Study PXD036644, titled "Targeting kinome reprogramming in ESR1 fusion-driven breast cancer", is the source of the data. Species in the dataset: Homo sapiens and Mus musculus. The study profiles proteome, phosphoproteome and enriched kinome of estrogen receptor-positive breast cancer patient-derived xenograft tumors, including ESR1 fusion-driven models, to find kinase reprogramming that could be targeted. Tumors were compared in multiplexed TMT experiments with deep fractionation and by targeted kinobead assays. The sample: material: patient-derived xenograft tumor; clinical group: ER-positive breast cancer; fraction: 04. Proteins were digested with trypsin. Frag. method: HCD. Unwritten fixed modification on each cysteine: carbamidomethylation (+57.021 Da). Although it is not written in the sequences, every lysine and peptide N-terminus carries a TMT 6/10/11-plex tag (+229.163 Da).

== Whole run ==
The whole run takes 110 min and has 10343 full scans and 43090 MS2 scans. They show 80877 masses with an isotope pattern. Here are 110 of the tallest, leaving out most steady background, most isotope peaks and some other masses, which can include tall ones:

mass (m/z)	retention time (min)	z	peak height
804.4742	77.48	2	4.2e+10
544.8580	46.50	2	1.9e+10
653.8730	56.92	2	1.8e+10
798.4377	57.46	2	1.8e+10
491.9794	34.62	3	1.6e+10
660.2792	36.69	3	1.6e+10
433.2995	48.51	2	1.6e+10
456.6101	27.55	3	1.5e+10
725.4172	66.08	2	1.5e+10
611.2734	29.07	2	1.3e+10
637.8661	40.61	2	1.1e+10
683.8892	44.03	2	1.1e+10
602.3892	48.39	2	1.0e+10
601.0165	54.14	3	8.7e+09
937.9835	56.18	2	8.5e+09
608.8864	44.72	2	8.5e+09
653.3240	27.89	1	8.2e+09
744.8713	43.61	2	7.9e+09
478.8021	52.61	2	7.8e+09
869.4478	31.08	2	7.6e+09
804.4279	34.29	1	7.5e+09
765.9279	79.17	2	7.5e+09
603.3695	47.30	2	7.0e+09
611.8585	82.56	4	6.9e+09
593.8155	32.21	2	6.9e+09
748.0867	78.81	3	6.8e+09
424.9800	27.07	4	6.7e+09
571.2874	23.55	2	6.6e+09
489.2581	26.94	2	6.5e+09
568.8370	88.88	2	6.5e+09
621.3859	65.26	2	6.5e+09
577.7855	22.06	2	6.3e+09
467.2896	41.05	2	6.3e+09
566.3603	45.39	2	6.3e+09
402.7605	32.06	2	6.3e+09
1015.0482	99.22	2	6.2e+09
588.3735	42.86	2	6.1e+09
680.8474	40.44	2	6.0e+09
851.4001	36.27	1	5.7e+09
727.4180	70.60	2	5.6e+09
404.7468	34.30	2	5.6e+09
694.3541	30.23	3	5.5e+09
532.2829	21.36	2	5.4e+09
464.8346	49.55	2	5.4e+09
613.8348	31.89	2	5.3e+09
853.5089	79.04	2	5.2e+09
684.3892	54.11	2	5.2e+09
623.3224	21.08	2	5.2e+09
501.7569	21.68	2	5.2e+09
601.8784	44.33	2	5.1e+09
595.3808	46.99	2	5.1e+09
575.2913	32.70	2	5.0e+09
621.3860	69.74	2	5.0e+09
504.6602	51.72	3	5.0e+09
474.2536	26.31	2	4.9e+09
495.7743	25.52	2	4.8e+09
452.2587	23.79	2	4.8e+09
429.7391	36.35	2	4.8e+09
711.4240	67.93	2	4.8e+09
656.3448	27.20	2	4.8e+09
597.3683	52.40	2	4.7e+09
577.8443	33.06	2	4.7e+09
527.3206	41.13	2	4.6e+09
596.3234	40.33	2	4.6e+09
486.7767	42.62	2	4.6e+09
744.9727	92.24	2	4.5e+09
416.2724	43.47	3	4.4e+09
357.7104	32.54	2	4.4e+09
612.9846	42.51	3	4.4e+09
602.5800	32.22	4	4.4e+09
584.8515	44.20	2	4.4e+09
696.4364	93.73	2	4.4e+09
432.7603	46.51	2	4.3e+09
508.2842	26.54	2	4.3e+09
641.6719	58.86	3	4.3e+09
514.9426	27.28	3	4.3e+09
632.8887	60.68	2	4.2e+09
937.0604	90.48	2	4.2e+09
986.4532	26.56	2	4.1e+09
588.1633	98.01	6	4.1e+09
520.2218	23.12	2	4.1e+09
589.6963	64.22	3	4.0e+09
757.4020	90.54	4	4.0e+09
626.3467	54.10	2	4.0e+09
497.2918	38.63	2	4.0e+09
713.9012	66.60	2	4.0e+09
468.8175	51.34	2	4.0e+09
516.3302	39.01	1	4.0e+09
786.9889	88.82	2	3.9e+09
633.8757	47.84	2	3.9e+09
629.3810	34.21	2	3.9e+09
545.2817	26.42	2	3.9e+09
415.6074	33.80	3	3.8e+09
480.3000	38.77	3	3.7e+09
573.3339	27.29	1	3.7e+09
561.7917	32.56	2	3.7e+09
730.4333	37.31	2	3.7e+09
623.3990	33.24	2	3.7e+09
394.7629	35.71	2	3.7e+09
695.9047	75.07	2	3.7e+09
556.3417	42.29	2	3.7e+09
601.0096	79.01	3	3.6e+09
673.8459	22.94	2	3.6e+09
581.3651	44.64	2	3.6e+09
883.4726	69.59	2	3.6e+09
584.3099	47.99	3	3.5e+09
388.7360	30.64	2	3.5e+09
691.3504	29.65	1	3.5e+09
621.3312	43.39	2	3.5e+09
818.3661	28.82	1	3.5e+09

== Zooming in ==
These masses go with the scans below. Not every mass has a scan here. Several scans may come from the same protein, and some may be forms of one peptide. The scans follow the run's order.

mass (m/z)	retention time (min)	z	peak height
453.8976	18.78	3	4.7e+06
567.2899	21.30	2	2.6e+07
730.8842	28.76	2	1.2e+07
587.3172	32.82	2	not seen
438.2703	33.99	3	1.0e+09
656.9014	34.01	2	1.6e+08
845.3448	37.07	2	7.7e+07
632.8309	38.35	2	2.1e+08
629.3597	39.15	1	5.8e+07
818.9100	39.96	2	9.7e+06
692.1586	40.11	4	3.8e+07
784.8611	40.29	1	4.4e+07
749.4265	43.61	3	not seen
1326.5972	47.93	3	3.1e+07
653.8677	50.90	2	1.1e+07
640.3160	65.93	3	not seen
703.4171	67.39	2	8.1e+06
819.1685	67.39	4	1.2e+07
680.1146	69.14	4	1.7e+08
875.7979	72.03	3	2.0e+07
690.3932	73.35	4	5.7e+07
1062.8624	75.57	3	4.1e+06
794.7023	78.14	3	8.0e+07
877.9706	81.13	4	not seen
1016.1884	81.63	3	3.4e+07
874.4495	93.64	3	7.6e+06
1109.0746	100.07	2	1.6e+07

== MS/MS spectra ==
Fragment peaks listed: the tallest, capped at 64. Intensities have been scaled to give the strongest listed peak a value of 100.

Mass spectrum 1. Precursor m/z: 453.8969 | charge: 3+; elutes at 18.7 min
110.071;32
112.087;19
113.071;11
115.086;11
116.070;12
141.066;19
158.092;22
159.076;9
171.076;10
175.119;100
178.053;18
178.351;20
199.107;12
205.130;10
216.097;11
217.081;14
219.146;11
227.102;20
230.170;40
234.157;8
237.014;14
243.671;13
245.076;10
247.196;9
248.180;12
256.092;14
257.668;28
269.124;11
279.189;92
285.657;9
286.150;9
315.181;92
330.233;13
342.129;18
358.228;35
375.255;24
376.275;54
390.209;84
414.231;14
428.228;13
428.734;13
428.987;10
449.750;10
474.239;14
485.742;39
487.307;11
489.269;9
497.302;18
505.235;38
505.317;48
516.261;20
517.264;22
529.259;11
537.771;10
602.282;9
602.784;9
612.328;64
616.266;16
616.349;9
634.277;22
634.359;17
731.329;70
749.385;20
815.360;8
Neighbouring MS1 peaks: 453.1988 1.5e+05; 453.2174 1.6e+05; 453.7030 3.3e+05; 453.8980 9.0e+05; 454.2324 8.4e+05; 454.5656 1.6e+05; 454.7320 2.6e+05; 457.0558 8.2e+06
Fragment assignments: 175.119 y1 +R, 390.209 y3 +SQ, 505.235 y4 +D, 634.277 y5 +E, 731.329 y6 +P, 358.228 b1 +Q, 257.668 b2 2+ +R, 315.181 b3 2+ +D, 428.228 b5 2+ +PE, 485.742 b6 2+ +D, 529.259 b7 2+ +S, 158.092 y1-NH3, 286.150 y2-NH3, 616.266 y5-H2O, 497.302 b2-NH3, 612.328 b3-NH3, 330.233 a1, 199.107 PE-CO internal, 216.097 SQ internal, 217.081 ED-CO internal, 227.102 PE internal, 245.076 ED internal, 342.129 DPE internal, 112.087 immonium R-NH3, 230.170 tag ion, 428.734 b5 2+ 13C
Proposed peptides:
  QRDPEDSQR (confidence 99%)
From: Lymphocyte antigen 6K (LY6K, Q17RY6, Homo sapiens)

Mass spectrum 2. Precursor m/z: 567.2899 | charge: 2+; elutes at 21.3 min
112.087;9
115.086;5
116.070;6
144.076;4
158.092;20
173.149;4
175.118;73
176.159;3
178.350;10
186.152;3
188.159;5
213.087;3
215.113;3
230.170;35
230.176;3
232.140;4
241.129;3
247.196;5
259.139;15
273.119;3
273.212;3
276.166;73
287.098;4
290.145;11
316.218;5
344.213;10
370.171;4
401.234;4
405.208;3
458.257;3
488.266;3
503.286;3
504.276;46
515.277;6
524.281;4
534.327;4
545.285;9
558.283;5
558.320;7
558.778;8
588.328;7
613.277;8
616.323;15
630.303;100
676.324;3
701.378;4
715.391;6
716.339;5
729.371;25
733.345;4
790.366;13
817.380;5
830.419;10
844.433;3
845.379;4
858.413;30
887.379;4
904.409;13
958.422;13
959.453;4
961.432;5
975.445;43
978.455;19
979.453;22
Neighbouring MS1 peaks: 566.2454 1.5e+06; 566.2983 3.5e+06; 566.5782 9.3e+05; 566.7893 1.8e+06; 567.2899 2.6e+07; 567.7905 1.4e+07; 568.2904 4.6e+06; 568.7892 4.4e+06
Fragment assignments: 175.118 y1 +R, 276.166 y2 +T, 405.208 y3 +E, 504.276 y4 +V, 676.324 y6 +GD, 733.345 y7 +G, 790.366 y8 +G, 344.213 b1 +N, 401.234 b2 +G, 458.257 b3 +G, 515.277 b4 +G, 630.303 b5 +D, 729.371 b6 +V, 858.413 b7 +E, 959.453 b8 +T, 158.092 y1-NH3, 259.139 y2-NH3, 613.277 b5-NH3, 316.218 a1, 701.378 a6, 830.419 a7, 558.283 parent-H2O 2+, 558.778 parent-NH3 2+, 287.098 GGGD internal, 112.087 immonium R-NH3, 230.170 tag ion
Proposed peptides:
  NGGGDVETR (confidence 99%)
From: Interferon-induced 35 kDa protein homolog (Ifi35, Q9D8C4, Mus musculus)

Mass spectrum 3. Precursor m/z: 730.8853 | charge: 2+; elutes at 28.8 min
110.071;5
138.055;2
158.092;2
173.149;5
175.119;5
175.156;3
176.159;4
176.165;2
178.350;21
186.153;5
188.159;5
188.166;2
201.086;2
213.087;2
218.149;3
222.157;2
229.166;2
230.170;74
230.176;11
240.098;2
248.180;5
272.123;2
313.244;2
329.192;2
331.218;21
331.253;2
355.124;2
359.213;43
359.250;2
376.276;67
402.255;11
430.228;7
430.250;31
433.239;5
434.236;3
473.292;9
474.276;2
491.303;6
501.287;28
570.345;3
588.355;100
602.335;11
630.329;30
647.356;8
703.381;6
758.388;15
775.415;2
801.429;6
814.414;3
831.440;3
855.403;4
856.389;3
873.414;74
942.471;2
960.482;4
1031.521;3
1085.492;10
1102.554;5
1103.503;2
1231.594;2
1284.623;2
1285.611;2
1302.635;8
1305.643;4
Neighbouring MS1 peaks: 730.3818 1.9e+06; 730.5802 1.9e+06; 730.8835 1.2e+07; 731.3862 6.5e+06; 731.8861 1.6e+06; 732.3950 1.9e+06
Fragment assignments: 376.276 y1 +K, 491.303 y2 +D, 588.355 y3 +P, 703.381 y4 +D, 831.440 y5 +Q, 960.482 y6 +E, 1031.521 y7 +A, 1102.554 y8 +A, 359.213 b1 +E, 430.250 b2 +A, 501.287 b3 +A, 630.329 b4 +E, 758.388 b5 +Q, 873.414 b6 +D, 1085.492 b8 +PD, 359.250 y1-NH3, 474.276 y2-NH3, 570.345 y3-H2O, 814.414 y5-NH3, 942.471 y6-H2O, 855.403 b6-H2O, 856.389 b6-NH3, 331.218 a1, 402.255 a2, 473.292 a3, 602.335 a4, 201.086 AE internal, 213.087 DP internal, 272.123 AAE internal, 230.170 tag ion
Proposed peptides:
  EAAEQDPDK (confidence 99%)
From: Crooked neck-like protein 1 (Crnkl1, P63154, Mus musculus)

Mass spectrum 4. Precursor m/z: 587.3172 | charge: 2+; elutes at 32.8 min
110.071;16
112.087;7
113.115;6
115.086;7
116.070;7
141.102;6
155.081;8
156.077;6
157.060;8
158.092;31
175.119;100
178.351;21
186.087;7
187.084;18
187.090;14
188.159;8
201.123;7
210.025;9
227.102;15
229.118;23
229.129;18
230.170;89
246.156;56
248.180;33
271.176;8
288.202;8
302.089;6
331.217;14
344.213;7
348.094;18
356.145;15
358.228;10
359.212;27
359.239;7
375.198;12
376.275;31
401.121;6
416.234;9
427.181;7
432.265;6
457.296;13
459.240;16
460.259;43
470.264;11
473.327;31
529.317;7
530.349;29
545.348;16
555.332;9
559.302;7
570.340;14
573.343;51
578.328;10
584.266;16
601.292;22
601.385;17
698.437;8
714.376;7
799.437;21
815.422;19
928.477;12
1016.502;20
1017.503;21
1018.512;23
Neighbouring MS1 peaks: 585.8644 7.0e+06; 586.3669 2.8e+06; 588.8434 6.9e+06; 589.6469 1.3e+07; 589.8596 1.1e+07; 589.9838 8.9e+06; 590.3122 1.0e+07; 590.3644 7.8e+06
Fragment assignments: 175.119 y1 +R, 246.156 y2 +A, 375.198 y3 +E, 601.292 y5 +PE, 714.376 y6 +I, 815.422 y7 +T, 359.212 b1 +E, 460.259 b2 +T, 573.343 b3 +I, 799.437 b5 +PE, 928.477 b6 +E, 158.092 y1-NH3, 229.129 y2-NH3, 584.266 y5-NH3, 555.332 b3-H2O, 331.217 a1, 432.265 a2, 545.348 a3, 227.102 PE internal, 356.145 PEE internal, 427.181 PEEA internal, 112.087 immonium R-NH3, 230.170 tag ion
Proposed peptides:
  ETIPEEAR (confidence 99%)
From: B-cell lymphoma 6 protein (BCL6, P41182, Homo sapiens)

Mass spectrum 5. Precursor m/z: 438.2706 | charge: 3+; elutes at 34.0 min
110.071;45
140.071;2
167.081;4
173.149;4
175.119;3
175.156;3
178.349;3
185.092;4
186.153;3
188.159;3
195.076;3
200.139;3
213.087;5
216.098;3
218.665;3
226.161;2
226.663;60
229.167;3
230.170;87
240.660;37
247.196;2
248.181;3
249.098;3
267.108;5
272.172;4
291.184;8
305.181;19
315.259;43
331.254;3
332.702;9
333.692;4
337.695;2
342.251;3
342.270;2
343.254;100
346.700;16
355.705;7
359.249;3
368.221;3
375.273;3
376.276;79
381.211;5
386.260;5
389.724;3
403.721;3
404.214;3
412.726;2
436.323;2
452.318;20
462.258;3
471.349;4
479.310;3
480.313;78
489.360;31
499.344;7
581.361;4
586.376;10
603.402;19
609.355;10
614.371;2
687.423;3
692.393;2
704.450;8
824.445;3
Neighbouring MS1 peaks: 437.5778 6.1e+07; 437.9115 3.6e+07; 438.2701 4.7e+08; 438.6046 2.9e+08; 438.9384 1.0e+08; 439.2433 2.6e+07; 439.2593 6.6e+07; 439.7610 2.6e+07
Fragment assignments: 376.276 y1 +K, 489.360 y2 +L, 603.402 y3 +N, 704.450 y4 +T, 343.254 b1 +I, 480.313 b2 +H, 240.660 b2 2+, 609.355 b3 +E, 305.181 b3 2+, 355.705 b4 2+ +T, 824.445 b5 +N, 412.726 b5 2+, 359.249 y1-NH3, 471.349 y2-H2O, 586.376 y3-NH3, 687.423 y4-NH3, 692.393 b4-H2O, 346.700 b4-H2O 2+, 403.721 b5-H2O 2+, 404.214 b5-NH3 2+, 315.259 a1, 452.318 a2, 581.361 a3, 216.098 TN internal, 249.098 HE-H2O internal, 267.108 HE internal, 110.071 immonium H, 230.170 tag ion
Proposed peptides:
  IHETNLK (confidence 99%)
From: Aconitate hydratase, mitochondrial (ACO2, Q99798, Homo sapiens)

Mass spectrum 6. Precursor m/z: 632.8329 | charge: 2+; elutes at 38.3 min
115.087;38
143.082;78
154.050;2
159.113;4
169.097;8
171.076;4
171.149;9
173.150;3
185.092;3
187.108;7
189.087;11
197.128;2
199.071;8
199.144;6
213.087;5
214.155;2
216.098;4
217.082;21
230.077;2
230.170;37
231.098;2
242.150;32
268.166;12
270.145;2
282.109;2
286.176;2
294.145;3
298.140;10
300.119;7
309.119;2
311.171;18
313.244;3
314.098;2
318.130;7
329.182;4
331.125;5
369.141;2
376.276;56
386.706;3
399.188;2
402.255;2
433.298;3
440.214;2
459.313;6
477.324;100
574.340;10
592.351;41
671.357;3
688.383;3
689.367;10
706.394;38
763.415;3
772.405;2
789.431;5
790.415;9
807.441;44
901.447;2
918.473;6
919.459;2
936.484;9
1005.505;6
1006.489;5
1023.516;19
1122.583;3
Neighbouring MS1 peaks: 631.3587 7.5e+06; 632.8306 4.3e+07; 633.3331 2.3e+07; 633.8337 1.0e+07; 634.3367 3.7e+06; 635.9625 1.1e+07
Fragment assignments: no ion series assigned
Proposed peptides: unassigned

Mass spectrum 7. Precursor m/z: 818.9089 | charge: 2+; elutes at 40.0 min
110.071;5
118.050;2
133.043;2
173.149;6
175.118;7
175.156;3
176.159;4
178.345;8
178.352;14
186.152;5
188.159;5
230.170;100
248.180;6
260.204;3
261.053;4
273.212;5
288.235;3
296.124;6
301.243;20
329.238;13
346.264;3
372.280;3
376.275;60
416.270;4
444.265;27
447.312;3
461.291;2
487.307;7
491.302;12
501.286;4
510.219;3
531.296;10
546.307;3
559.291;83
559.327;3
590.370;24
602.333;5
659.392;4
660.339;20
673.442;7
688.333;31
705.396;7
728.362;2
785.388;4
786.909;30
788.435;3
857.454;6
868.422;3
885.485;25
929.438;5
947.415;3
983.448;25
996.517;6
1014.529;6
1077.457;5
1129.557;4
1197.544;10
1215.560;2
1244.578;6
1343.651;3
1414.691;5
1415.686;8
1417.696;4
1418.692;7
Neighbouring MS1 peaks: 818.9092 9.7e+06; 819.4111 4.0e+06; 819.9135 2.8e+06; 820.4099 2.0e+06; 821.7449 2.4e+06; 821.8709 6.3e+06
Fragment assignments: 376.275 y1 +K, 491.302 y2 +D, 590.370 y3 +V, 705.396 y4 +D, 329.238 b1 +V, 444.265 b2 +D, 559.291 b3 +D, 688.333 b4 +E, 785.388 b5 +P, 788.435 y5-CH4SO, 885.485 y6-CH4SO, 1014.529 y7-CH4SO, 1129.557 y8-CH4SO, 1244.578 y9-CH4SO, 868.422 b6-CH4SO, 983.448 b7-CH4SO, 1197.544 b9-CH4SO, 301.243 a1, 416.270 a2, 531.296 a3, 660.339 a4, 786.909 parent-CH4SO 2+, 230.170 tag ion
Proposed peptides:
  VDDEPM[Oxidation]DVDK (confidence 99%)
From: Protein Red (IK, Q13123, Homo sapiens)

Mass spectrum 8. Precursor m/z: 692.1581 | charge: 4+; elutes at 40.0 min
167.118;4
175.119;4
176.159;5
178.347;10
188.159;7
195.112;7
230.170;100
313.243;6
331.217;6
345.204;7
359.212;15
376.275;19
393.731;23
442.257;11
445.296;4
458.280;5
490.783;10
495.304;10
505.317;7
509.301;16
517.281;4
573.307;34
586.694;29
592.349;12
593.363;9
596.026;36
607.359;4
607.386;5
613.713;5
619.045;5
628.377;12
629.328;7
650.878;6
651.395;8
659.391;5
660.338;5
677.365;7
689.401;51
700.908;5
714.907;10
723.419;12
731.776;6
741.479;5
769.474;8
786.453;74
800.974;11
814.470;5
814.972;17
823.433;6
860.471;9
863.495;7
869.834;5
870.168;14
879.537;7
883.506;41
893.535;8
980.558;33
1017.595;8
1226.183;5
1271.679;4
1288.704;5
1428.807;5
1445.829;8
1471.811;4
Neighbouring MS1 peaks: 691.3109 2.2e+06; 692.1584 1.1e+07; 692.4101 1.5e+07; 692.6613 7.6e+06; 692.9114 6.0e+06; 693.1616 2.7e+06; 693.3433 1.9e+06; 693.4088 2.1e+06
Fragment assignments: 376.275 y1 +K, 505.317 y2 +E, 592.349 y3 +S, 689.401 y4 +P, 345.204 y4 2+, 786.453 y5 +P, 393.731 y5 2+, 883.506 y6 +P, 442.257 y6 2+, 980.558 y7 +P, 490.783 y7 2+, 731.776 y14 3+, 359.212 b1 +E, 458.280 b2 +V, 573.307 b3 +D, 660.338 b4 +S, 1017.595 b5 +K, 509.301 b5 2+, 607.359 b7 2+ +PV, 650.878 b8 2+ +S, 1428.807 b9 +Q, 714.907 b9 2+, 893.535 b10 2+ +K, 596.026 b10 3+, 628.377 b11 3+ +P, 331.217 a1, 167.118 PP-CO internal, 195.112 PP internal, 445.296 SK internal, 659.391 VDSK internal, 769.474 PVSQK internal, 230.170 tag ion
Proposed peptides:
  EVDSKPVSQKPPPPSEK (confidence 99%)
From: BAG family molecular chaperone regulator 3 (BAG3, O95817, Homo sapiens)

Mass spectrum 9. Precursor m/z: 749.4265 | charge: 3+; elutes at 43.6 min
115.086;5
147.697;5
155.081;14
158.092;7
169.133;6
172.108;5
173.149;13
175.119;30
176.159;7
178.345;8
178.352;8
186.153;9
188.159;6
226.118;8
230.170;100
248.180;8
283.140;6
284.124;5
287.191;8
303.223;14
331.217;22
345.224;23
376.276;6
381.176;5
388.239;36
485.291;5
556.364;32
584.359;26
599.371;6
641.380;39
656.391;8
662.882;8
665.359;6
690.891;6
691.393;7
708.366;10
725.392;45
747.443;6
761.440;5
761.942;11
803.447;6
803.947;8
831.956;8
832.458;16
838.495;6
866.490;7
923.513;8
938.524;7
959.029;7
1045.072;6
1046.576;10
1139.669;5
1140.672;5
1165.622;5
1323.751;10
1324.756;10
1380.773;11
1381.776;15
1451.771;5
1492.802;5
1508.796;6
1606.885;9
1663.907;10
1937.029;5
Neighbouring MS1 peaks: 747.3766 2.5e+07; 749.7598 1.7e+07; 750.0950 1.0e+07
Fragment assignments: 175.119 y1 +R, 345.224 y3 +GL, 725.392 y7, 1139.669 y9 +GK, 1323.751 y11 +PS, 1380.773 y12 +G, 690.891 y12 2+, 803.447 y14 2+ +PQ, 831.956 y15 2+ +G, 331.217 b1 +T, 388.239 b2 +G, 485.291 b3 +P, 584.359 b4 +V, 641.380 b5 +G, 866.490 b7 +PQ, 923.513 b8 +G, 761.440 b12 2+, 158.092 y1-NH3, 708.366 y7-NH3, 303.223 a1, 556.364 a4, 838.495 a7, 155.081 GP internal, 226.118 PQ internal, 283.140 GPQ internal, 284.124 GPE internal, 381.176 PGPE internal, 599.371 PSGK internal, 230.170 tag ion, 691.393 y12 2+ 13C, 803.947 y14 2+ 13C, 1140.672 y9 13C, 1324.756 y11 13C, 1381.776 y12 13C
Proposed peptides:
  TGPVGPQGPSGKPGPEGLR (confidence 99%)
From: Collagen alpha-1(XI) chain (Col11a1, Q61245, Mus musculus)

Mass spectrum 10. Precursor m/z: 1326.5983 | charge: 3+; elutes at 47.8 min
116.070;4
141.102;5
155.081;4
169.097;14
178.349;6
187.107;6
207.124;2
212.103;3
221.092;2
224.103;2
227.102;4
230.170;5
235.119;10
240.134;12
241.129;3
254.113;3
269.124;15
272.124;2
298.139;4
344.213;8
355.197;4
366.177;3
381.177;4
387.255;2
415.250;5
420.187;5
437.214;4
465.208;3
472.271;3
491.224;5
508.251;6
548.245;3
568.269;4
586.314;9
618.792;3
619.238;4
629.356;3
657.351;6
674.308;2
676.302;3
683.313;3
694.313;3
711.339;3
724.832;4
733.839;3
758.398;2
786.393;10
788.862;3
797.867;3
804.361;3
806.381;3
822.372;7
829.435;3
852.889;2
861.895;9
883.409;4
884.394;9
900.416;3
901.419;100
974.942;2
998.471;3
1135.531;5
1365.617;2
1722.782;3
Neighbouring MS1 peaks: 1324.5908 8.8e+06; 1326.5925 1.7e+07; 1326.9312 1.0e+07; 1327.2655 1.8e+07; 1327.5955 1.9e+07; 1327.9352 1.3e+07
Fragment assignments: 116.070 y1 +P, 187.107 y2 +A, 355.197 y4 +PA, 344.213 b1 +N, 415.250 b2 +A, 472.271 b3 +G, 586.314 b4 +N, 657.351 b5 +A, 786.393 b6 +E, 901.419 b7 +D, 998.471 b8 +P, 1135.531 b9 +H, 568.269 b9 2+, 618.792 b10 2+ +T, 1365.617 b11 +E, 683.313 b11 2+, 733.839 b12 2+ +T, 797.867 b13 2+ +Q, 1722.782 b14 +Q, 861.895 b14 2+, 974.942 b16 2+ +PE, 169.097 y2-H2O, 240.134 y3-H2O, 883.409 b7-H2O, 884.394 b7-NH3, 674.308 b11-H2O 2+, 724.832 b12-H2O 2+, 788.862 b13-H2O 2+, 852.889 b14-H2O 2+, 387.255 a2, 629.356 a5, 758.398 a6, 155.081 PG internal, 207.124 PH-CO internal, 212.103 NP internal, 227.102 PE internal, 235.119 PH internal, 254.113 PSS-H2O internal, 269.124 PGN internal, 272.124 PSS internal, 298.139 PEA internal, 366.177 PGNP internal, 437.214 PGNPA internal, 465.208 PHTE internal, 508.251 PGNPAA internal, 619.238 PSSMTD internal, 694.313 PHTETQ internal, 230.170 tag ion
Proposed peptides:
  NAGNAEDPHTETQQPEATAAATSNPSSMTDTPGNPAAP (confidence 90%)
From: BAG family molecular chaperone regulator 3 (BAG3, O95817, Homo sapiens)

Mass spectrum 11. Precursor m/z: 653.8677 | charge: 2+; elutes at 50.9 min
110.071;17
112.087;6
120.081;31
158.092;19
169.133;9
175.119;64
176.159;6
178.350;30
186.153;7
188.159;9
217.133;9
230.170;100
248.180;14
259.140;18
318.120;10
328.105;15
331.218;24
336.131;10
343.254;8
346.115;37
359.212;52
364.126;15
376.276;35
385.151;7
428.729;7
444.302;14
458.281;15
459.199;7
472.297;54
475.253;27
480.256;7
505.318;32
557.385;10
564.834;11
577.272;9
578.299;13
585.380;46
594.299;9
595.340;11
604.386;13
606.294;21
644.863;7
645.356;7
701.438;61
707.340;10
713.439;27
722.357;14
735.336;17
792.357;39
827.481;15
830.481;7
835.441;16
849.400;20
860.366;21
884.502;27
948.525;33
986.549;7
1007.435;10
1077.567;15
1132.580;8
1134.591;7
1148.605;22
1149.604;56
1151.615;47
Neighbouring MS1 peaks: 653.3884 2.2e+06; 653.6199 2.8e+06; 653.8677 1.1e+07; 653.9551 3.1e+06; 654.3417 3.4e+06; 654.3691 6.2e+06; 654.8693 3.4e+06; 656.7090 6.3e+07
Fragment assignments: 175.119 y1 +R, 480.256 y4 +GFT, 594.299 y5 +N, 722.357 y6 +Q, 835.441 y7 +I, 948.525 y8 +L, 359.212 b1 +E, 472.297 b2 +L, 585.380 b3 +I, 713.439 b4 +Q, 827.481 b5 +N, 884.502 b6 +G, 158.092 y1-NH3, 259.140 y2-NH3, 577.272 y5-NH3, 331.218 a1, 444.302 a2, 557.385 a3, 644.863 parent-H2O 2+, 645.356 parent-NH3 2+, 112.087 immonium R-NH3, 120.081 immonium F, 230.170 tag ion
Proposed peptides:
  ELIQNGFTR (confidence 99%)
From: CDK2-associated and cullin domain-containing protein 1 (CACUL1, Q86Y37, Homo sapiens)

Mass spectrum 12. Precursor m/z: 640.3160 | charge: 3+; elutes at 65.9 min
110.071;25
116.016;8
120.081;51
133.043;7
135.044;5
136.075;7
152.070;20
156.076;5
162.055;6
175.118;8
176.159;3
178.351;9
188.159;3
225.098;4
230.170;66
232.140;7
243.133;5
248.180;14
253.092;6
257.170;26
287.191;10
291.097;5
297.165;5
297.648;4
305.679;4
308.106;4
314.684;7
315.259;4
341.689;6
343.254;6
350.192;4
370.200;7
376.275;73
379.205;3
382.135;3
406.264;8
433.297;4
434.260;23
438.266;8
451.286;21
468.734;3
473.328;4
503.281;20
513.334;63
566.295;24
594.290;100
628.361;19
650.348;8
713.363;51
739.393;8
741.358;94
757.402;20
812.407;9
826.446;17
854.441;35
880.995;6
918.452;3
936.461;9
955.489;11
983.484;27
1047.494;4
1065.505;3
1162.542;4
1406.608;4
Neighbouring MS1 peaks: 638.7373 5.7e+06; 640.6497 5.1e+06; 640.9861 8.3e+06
Fragment assignments: no ion series assigned
Proposed peptides: none found

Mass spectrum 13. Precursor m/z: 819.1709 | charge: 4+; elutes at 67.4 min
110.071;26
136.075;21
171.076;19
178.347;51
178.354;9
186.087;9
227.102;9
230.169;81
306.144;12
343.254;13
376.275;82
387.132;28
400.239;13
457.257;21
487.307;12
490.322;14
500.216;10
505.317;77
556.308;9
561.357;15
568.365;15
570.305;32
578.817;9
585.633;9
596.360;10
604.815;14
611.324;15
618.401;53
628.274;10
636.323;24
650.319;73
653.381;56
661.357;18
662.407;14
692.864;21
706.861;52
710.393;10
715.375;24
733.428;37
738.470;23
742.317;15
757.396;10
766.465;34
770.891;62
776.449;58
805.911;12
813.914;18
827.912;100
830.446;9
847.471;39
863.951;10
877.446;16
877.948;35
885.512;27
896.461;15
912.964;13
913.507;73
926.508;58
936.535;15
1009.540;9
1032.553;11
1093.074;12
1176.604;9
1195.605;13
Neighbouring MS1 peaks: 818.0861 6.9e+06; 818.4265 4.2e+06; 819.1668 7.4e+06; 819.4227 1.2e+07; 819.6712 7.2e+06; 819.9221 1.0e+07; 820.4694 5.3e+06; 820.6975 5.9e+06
Fragment assignments: 376.275 y1 +K, 505.317 y2 +E, 618.401 y3 +L, 733.428 y4 +D, 847.471 y5 +N, 1032.553 y7 +GQ, 1176.604 y9 +GS, 343.254 b1 +L, 490.322 b2 +F, 561.357 b3 +A, 662.407 b4 +T, 776.449 b5 +N, 913.507 b6 +H, 457.257 b6 2+, 570.305 b8 2+ +PE, 650.319 b9 2+ +C, 706.861 b10 2+ +L, 770.891 b11 2+ +Q, 827.912 b12 2+ +N, 877.446 b13 2+ +V, 912.964 b14 2+ +A, 487.307 y2-H2O, 830.446 y5-NH3, 885.512 a6, 186.087 GQ internal, 227.102 PE internal, 387.132 PEC internal, 500.216 PECL internal, 628.274 PECLQ internal, 742.317 PECLQN internal, 110.071 immonium H, 230.169 tag ion
Proposed peptides:
  LFATNHPECLQNVAVSSGSGQNDLEK (confidence 99%)
From: GMP reductase 1 (GMPR, P36959, Homo sapiens)

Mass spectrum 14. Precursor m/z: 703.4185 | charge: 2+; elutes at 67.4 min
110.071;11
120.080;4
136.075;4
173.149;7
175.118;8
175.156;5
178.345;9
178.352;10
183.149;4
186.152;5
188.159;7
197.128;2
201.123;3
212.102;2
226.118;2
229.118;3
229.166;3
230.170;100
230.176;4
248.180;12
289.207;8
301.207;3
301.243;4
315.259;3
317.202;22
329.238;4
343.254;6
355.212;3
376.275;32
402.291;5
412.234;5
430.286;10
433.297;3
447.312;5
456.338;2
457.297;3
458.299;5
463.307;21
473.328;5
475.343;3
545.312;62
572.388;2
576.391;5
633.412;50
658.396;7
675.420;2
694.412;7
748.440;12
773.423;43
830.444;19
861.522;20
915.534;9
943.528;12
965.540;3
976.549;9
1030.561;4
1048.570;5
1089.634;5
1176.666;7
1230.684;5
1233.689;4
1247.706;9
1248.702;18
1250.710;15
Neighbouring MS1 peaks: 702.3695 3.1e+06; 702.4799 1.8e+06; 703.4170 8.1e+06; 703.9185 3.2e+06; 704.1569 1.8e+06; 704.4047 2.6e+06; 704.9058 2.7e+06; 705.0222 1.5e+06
Fragment assignments: 376.275 y1 +K, 463.307 y2 +S, 576.391 y3 +L, 633.412 y4 +G, 748.440 y5 +D, 861.522 y6 +L, 976.549 y7 +D, 1089.634 y8 +L, 317.202 b1 +S, 430.286 b2 +L, 545.312 b3 +D, 658.396 b4 +L, 773.423 b5 +D, 830.444 b6 +G, 943.528 b7 +L, 1030.561 b8 +S, 289.207 a1, 402.291 a2, 915.534 a7, 694.412 parent-H2O 2+, 201.123 LS internal, 229.118 LD internal, 230.170 tag ion
Proposed peptides:
  SLDLDGLSK (confidence 99%)
From: ORC ubiquitin ligase 1 (OBI1, Q5W0B1, Homo sapiens)

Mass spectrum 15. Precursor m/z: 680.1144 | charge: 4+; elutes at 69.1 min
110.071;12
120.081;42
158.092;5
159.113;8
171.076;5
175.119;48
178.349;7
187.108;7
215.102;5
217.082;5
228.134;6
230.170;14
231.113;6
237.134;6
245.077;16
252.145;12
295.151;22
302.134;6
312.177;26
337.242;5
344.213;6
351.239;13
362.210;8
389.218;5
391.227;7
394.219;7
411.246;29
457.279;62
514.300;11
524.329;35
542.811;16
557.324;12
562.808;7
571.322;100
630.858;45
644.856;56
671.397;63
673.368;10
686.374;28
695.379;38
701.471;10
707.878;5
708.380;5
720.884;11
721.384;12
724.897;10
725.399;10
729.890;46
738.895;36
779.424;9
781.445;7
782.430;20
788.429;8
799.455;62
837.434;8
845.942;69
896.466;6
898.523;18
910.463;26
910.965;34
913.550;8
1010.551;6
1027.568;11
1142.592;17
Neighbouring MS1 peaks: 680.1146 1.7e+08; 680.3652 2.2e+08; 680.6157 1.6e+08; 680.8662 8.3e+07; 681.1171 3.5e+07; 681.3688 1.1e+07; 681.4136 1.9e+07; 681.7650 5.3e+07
Fragment assignments: 175.119 y1 +R, 312.177 y2 +H, 411.246 y3 +V, 524.329 y4 +L, 671.397 y5 +F, 799.455 y6 +Q, 898.523 y7 +V, 1027.568 y8 +E, 1142.592 y9 +D, 344.213 b1 +N, 701.471 b2 +K, 351.239 b2 2+, 913.550 b4 +PD, 457.279 b4 2+, 514.300 b5 2+ +N, 542.811 b6 2+ +G, 571.322 b7 2+ +G, 644.856 b8 2+ +F, 695.379 b9 2+ +T, 738.895 b10 2+ +S, 788.429 b11 2+ +V, 845.942 b12 2+ +D, 910.463 b13 2+ +E, 158.092 y1-NH3, 295.151 y2-NH3, 394.219 y3-NH3, 782.430 y6-NH3, 562.808 b7-NH3 2+, 686.374 b9-H2O 2+, 729.890 b10-H2O 2+, 779.424 b11-H2O 2+, 837.434 b12-NH3 2+, 159.113 SV-CO internal, 187.108 SV internal, 215.102 VD internal, 217.082 DE-CO internal, 228.134 VQ internal, 237.134 VH internal, 245.077 DE internal, 302.134 SVD internal, 389.218 QFL internal, 110.071 immonium H, 120.081 immonium F, 230.170 tag ion, 910.965 b13 2+ 13C
Proposed peptides:
  NKPDNGGFTSVDEVQFLVHR (confidence 99%)
From: Histidine ammonia-lyase (Hal, P35492, Mus musculus)

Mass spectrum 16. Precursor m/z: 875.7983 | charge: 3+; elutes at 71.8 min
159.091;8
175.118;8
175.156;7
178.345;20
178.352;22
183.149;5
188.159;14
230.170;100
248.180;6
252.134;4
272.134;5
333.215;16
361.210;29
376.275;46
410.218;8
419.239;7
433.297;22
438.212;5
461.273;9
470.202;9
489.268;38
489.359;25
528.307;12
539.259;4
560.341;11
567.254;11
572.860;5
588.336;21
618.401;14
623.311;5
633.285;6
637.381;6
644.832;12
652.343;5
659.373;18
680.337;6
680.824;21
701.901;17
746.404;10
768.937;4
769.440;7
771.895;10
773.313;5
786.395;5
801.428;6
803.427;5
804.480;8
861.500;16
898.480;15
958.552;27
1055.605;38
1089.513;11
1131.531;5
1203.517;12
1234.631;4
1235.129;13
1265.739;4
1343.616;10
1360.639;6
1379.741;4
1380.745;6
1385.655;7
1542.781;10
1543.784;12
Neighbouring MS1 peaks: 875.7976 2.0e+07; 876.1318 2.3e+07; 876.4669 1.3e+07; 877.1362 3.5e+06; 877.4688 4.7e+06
Fragment assignments: 376.275 y1 +K, 489.359 y2 +I, 618.401 y3 +E, 804.480 y4 +W, 861.500 y5 +G, 958.552 y6 +P, 1055.605 y7 +P, 528.307 y7 2+, 1265.739 y9 +PL, 768.937 y11 2+ +RD, 361.210 b1 +M, 489.268 b2 +Q, 588.336 b3 +V, 659.373 b4 +A, 746.404 b5 +S, 803.427 b6 +G, 1089.513 b9 +NGD, 623.311 b10 2+ +R, 1360.639 b11 +D, 680.824 b11 2+, 786.395 b6-NH3, 1343.616 b11-NH3, 333.215 a1, 461.273 a2, 560.341 a3, 252.134 PPG internal, 272.134 DR internal, 438.212 PPGW internal, 470.202 PGWE internal, 567.254 PPGWE internal, 680.337 PPGWEI internal, 159.091 immonium W, 230.170 tag ion, 769.440 y11 2+ 13C
Proposed peptides:
  MQVASGNGDRDPLPPGWEIK (confidence 99%)
From: BAG family molecular chaperone regulator 3 (BAG3, O95817, Homo sapiens)

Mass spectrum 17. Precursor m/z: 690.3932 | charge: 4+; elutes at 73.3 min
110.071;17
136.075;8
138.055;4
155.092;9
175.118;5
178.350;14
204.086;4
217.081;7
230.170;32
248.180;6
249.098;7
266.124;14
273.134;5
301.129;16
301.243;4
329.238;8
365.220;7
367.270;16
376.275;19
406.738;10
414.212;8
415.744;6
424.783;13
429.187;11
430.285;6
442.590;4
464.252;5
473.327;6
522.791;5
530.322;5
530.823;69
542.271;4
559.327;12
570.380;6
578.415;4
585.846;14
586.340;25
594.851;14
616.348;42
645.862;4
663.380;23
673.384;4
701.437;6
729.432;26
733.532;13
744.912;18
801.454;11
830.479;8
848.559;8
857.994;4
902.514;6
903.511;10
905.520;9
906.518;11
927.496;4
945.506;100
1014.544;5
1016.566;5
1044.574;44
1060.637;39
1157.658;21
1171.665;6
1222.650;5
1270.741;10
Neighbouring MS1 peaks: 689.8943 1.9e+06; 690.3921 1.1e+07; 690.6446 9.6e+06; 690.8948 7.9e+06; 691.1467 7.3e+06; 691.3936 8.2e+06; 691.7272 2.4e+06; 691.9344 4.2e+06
Fragment assignments: 376.275 y1 +K, 733.532 y2 +K, 367.270 y2 2+, 848.559 y3 +D, 424.783 y3 2+, 1060.637 y5 +PD, 530.823 y5 2+, 594.851 y6 2+ +Q, 663.380 y7 2+ +H, 442.590 y7 3+, 744.912 y8 2+ +Y, 801.454 y9 2+ +L, 857.994 y10 2+ +I, 329.238 b1 +V, 430.285 b2 +T, 559.327 b3 +E, 616.348 b4 +G, 729.432 b5 +L, 830.479 b6 +T, 945.506 b7 +D, 1044.574 b8 +V, 1157.658 b9 +I, 1270.741 b10 +L, 1171.665 y6-NH3, 585.846 y6-H2O 2+, 586.340 y6-NH3 2+, 927.496 b7-H2O, 301.243 a1, 701.437 a5, 217.081 TD internal, 266.124 HQ internal, 273.134 YH-CO internal, 301.129 YH internal, 414.212 LYH internal, 429.187 YHQ internal, 542.271 LYHQ internal, 110.071 immonium H, 136.075 immonium Y, 230.170 tag ion
Proposed peptides:
  VTEGLTDVILYHQPDDKK (confidence 99%)
From: Heterogeneous nuclear ribonucleoprotein Q (SYNCRIP, O60506, Homo sapiens)

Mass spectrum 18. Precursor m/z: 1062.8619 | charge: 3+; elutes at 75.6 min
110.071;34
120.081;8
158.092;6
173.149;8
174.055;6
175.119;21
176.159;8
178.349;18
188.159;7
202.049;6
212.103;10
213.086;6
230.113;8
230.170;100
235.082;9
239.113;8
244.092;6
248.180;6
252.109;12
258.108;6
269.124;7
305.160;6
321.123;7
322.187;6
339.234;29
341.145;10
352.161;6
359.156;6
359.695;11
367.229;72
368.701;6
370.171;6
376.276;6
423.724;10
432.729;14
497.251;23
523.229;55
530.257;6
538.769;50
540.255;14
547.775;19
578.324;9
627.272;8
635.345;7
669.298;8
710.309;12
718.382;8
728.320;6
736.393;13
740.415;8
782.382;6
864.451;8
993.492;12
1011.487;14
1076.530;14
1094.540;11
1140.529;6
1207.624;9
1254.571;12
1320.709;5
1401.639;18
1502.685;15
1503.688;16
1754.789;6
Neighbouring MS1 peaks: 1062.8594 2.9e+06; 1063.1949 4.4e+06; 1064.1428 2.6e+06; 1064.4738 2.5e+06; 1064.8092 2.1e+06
Fragment assignments: 175.119 y1 +R, 322.187 y2 +F, 540.255 y3 +W[Dioxidation], 669.298 y4 +E, 782.382 y5 +I, 1011.487 y7 +TQ, 1140.529 y8 +E, 1254.571 y9 +N, 1401.639 y10 +F, 1502.685 y11 +T, 367.229 b1 +H, 578.324 b3 +PN, 635.345 b4 +G, 736.393 b5 +T, 368.701 b5 2+, 864.451 b6 +Q, 432.729 b6 2+, 993.492 b7 +E, 497.251 b7 2+, 1094.540 b8 +T, 547.775 b8 2+, 1207.624 b9 +I, 1320.709 b10 +L, 158.092 y1-NH3, 305.160 y2-NH3, 523.229 y3-NH3, 718.382 b5-H2O, 359.695 b5-H2O 2+, 423.724 b6-H2O 2+, 1076.530 b8-H2O, 538.769 b8-H2O 2+, 339.234 a1, 212.103 PN internal, 230.113 TQ internal, 239.113 HT internal, 244.092 NE internal, 252.109 NH internal, 258.108 QE internal, 269.124 PNG internal, 341.145 TQE-H2O internal, 359.156 TQE internal, 370.171 PNGT internal, 627.272 PNGTQE internal, 110.071 immonium H, 120.081 immonium F, 230.170 tag ion, 1503.688 y11 13C
Proposed peptides:
  HPNGTQETILLNHTFNETQIEW[Dioxidation]FR (confidence 90%)
From: Aconitate hydratase, mitochondrial (ACO2, Q99798, Homo sapiens)

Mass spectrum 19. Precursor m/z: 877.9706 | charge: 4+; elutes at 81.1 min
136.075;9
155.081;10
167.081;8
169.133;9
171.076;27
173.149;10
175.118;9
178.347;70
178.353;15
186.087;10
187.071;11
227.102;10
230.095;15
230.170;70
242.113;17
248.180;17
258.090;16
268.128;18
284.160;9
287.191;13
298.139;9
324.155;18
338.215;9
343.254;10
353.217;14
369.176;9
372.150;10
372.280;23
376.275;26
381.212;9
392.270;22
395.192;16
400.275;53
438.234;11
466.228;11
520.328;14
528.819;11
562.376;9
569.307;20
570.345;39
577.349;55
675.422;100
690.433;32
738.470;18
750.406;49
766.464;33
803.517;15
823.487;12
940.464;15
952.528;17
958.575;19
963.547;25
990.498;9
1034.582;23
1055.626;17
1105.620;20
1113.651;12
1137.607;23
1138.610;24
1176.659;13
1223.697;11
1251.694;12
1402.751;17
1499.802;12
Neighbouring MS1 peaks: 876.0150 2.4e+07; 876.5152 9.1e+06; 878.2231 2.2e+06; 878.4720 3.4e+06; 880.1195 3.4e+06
Fragment assignments: 376.275 y1 +K, 1055.626 y8, 287.191 b1 +G, 400.275 b2 +I, 570.345 b4 +P[Oxidation]G, 766.464 b6 +PV, 823.487 b7 +G, 952.528 b8 +E, 1137.607 b10 +QG, 1402.751 b13-H2O, 372.280 a2, 738.470 a6, 242.113 P[Oxidation]GA internal, 268.128 P[Oxidation]GP internal, 284.160 IP[Oxidation]G internal, 372.150 GEQG internal, 381.212 IP[Oxidation]GP internal, 438.234 P[Oxidation]GPLG internal, 230.170 tag ion, 1138.610 b10 13C
Proposed peptides:
  GIP[Oxidation]GPVGEQGLP[Oxidation]GAAGQDGPP[Oxidation]GPLGP[Oxidation]P[Oxidation]GLP[Oxidation]GLK (confidence 25%)
From: Collagen alpha-1(XI) chain (Col11a1, Q61245, Mus musculus), if the peptide is right

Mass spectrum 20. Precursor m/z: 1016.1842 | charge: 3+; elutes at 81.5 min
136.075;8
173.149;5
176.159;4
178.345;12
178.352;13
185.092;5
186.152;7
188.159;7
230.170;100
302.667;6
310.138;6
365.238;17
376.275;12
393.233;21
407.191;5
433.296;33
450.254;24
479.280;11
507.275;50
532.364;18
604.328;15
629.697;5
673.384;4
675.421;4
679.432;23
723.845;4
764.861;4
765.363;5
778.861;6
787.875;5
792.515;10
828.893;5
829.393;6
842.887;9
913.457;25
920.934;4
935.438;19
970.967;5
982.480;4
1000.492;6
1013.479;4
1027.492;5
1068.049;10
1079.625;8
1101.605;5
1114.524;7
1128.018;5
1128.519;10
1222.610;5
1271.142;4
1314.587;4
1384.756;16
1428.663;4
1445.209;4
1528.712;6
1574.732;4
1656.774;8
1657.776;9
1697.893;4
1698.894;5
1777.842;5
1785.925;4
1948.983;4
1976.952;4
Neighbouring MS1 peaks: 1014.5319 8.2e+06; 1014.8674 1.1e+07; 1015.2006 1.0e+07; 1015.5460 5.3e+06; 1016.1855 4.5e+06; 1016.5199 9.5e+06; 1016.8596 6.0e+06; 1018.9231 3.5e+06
Fragment assignments: no ion series assigned
Proposed peptides: none found

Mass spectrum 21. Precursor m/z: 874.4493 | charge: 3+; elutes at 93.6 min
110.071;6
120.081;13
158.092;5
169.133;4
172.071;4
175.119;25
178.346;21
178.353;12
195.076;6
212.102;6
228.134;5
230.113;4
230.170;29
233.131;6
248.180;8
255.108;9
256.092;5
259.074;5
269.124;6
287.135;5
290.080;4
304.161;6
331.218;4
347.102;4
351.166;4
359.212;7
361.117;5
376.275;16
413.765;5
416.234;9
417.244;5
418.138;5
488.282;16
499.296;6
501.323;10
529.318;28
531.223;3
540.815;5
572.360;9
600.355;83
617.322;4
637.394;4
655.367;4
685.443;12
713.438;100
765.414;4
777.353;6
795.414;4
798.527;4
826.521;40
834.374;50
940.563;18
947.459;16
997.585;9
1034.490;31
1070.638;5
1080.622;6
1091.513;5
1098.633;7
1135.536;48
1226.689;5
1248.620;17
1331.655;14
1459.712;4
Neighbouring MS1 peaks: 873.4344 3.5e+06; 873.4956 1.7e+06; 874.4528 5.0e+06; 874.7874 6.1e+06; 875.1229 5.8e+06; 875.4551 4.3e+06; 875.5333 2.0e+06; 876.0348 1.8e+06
Fragment assignments: 175.119 y1 +R, 304.161 y2 +E, 417.244 y3 +L, 488.282 y4 +A, 617.322 y5 +E, 777.353 y6 +C, 834.374 y7 +G, 947.459 y8 +L, 1034.490 y9 +S, 1135.536 y10 +T, 1248.620 y11 +I, 359.212 b1 +E, 416.234 b2 +G, 529.318 b3 +L, 600.355 b4 +A, 713.438 b5 +L, 826.521 b6 +I, 940.563 b7 +N, 997.585 b8 +G, 1098.633 b9 +T, 1226.689 b10 +Q, 158.092 y1-NH3, 287.135 y2-NH3, 1331.655 y12-CH4SO, 1459.712 y13-CH4SO, 1080.622 b9-H2O, 331.218 a1, 501.323 a3, 572.360 a4, 685.443 a5, 798.527 a6, 1070.638 a9, 172.071 NG internal, 212.102 TQ-H2O internal, 228.134 IN internal, 230.113 TQ internal, 290.080 CE internal, 347.102 GCE internal, 361.117 CEA internal, 418.138 GCEA internal, 230.170 tag ion
Proposed peptides:
  EGLALINGTQM[Oxidation]ITSLGCEALER (confidence 99%)
From: Histidine ammonia-lyase (Hal, P35492, Mus musculus)

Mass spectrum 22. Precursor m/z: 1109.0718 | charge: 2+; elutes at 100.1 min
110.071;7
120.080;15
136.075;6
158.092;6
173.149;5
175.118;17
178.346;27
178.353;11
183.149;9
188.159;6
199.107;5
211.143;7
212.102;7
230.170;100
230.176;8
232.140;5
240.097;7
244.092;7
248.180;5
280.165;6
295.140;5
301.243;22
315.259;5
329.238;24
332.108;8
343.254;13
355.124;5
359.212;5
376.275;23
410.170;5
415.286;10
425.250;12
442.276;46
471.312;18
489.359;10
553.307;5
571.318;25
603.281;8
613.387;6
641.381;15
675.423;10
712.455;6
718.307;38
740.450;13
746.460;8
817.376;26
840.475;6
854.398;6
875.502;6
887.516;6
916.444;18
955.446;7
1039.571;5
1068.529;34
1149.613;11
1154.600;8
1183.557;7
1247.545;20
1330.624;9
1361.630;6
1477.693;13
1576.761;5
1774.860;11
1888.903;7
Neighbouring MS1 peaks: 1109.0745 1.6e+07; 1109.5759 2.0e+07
Fragment assignments: 175.118 y1 +R, 232.140 y2 +G, 442.276 y4 +PL, 571.318 y5 +E, 854.398 y8 +AD[Dehydrated]D, 955.446 y9 +T, 1068.529 y10 +I, 1183.557 y11 +D, 1330.624 y12 +F, 1477.693 y13 +F, 1576.761 y14 +V, 1774.860 y16 +PT, 1888.903 y17 +N, 329.238 b1 +V, 641.381 b4 +NPT, 740.450 b5 +V, 887.516 b6 +F, 1149.613 b8 +FD, 158.092 y1-NH3, 425.250 y4-NH3, 553.307 y5-H2O, 301.243 a1, 415.286 a2, 613.387 a4, 712.455 a5, 183.149 PL-CO internal, 199.107 PT internal, 211.143 PL internal, 212.102 NP internal, 410.170 FFD internal, 120.080 immonium F, 230.170 tag ion
Proposed peptides:
  VNPTVFFDITAD[Dehydrated]DEPLGR (confidence 45%)
  VNPTVFFDITADD[Dehydrated]EPLGR (confidence 45%)
These differ only in where the modification sits.
From: Peptidyl-prolyl cis-trans isomerase A (Ppia, P17742, Mus musculus)

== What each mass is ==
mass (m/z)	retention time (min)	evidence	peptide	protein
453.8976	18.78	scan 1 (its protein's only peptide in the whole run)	QRDPEDSQR	LY6K (rests on one peptide)
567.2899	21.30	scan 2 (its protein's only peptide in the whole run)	NGGGDVETR	Ifi35 (rests on one peptide)
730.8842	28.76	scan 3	EAAEQDPDK	Crnkl1
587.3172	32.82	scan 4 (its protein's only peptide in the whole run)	ETIPEEAR	BCL6 (rests on one peptide)
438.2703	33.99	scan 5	IHETNLK	ACO2
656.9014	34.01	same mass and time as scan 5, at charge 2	IHETNLK	ACO2
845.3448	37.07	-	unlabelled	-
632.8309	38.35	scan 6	unlabelled	-
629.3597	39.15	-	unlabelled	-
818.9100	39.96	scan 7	VDDEPM[Oxidation]DVDK	IK
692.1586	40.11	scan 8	EVDSKPVSQKPPPPSEK	BAG3
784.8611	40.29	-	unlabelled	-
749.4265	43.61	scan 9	TGPVGPQGPSGKPGPEGLR	Col11a1
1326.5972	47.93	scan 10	NAGNAEDPHTETQQPEATAAATSNPSSMTDTPGNPAAP	BAG3
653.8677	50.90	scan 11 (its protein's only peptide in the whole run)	ELIQNGFTR	CACUL1 (rests on one peptide)
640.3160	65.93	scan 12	unlabelled	-
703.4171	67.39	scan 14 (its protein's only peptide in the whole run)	SLDLDGLSK	OBI1 (rests on one peptide)
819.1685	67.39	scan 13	LFATNHPECLQNVAVSSGSGQNDLEK	GMPR
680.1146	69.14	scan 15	NKPDNGGFTSVDEVQFLVHR	Hal
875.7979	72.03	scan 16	MQVASGNGDRDPLPPGWEIK	BAG3
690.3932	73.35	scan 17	VTEGLTDVILYHQPDDKK	SYNCRIP
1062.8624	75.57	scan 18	HPNGTQETILLNHTFNETQIEW[Dioxidation]FR	ACO2
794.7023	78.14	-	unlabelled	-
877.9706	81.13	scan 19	GIP[Oxidation]GPVGEQGLP[Oxidation]GAAGQDGPP[Oxidation]GPLGP[Oxidation]P[Oxidation]GLP[Oxidation]GLK (only a guess)	Col11a1, if the peptide is right
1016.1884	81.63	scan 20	unlabelled	-
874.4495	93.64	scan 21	EGLALINGTQM[Oxidation]ITSLGCEALER	Hal
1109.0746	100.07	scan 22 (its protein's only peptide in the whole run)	VNPTVFFDITAD[Dehydrated]DEPLGR (site uncertain)	Ppia (rests on one peptide)

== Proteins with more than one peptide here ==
- Scans 5 and 18: 2 peptides of Aconitate hydratase, mitochondrial (ACO2, Q99798, Homo sapiens). These scans cover residues 694-700 and 744-767 of its 780 residues.
- Scans 8, 10 and 16: 3 peptides of BAG family molecular chaperone regulator 3 (BAG3, O95817, Homo sapiens). These scans cover residues 10-29, 345-361 and 538-575 of its 575 residues.
- Scans 15 and 21: 2 peptides of Histidine ammonia-lyase (Hal, P35492, Mus musculus). These scans cover residues 38-57 and 301-322 of its 657 residues.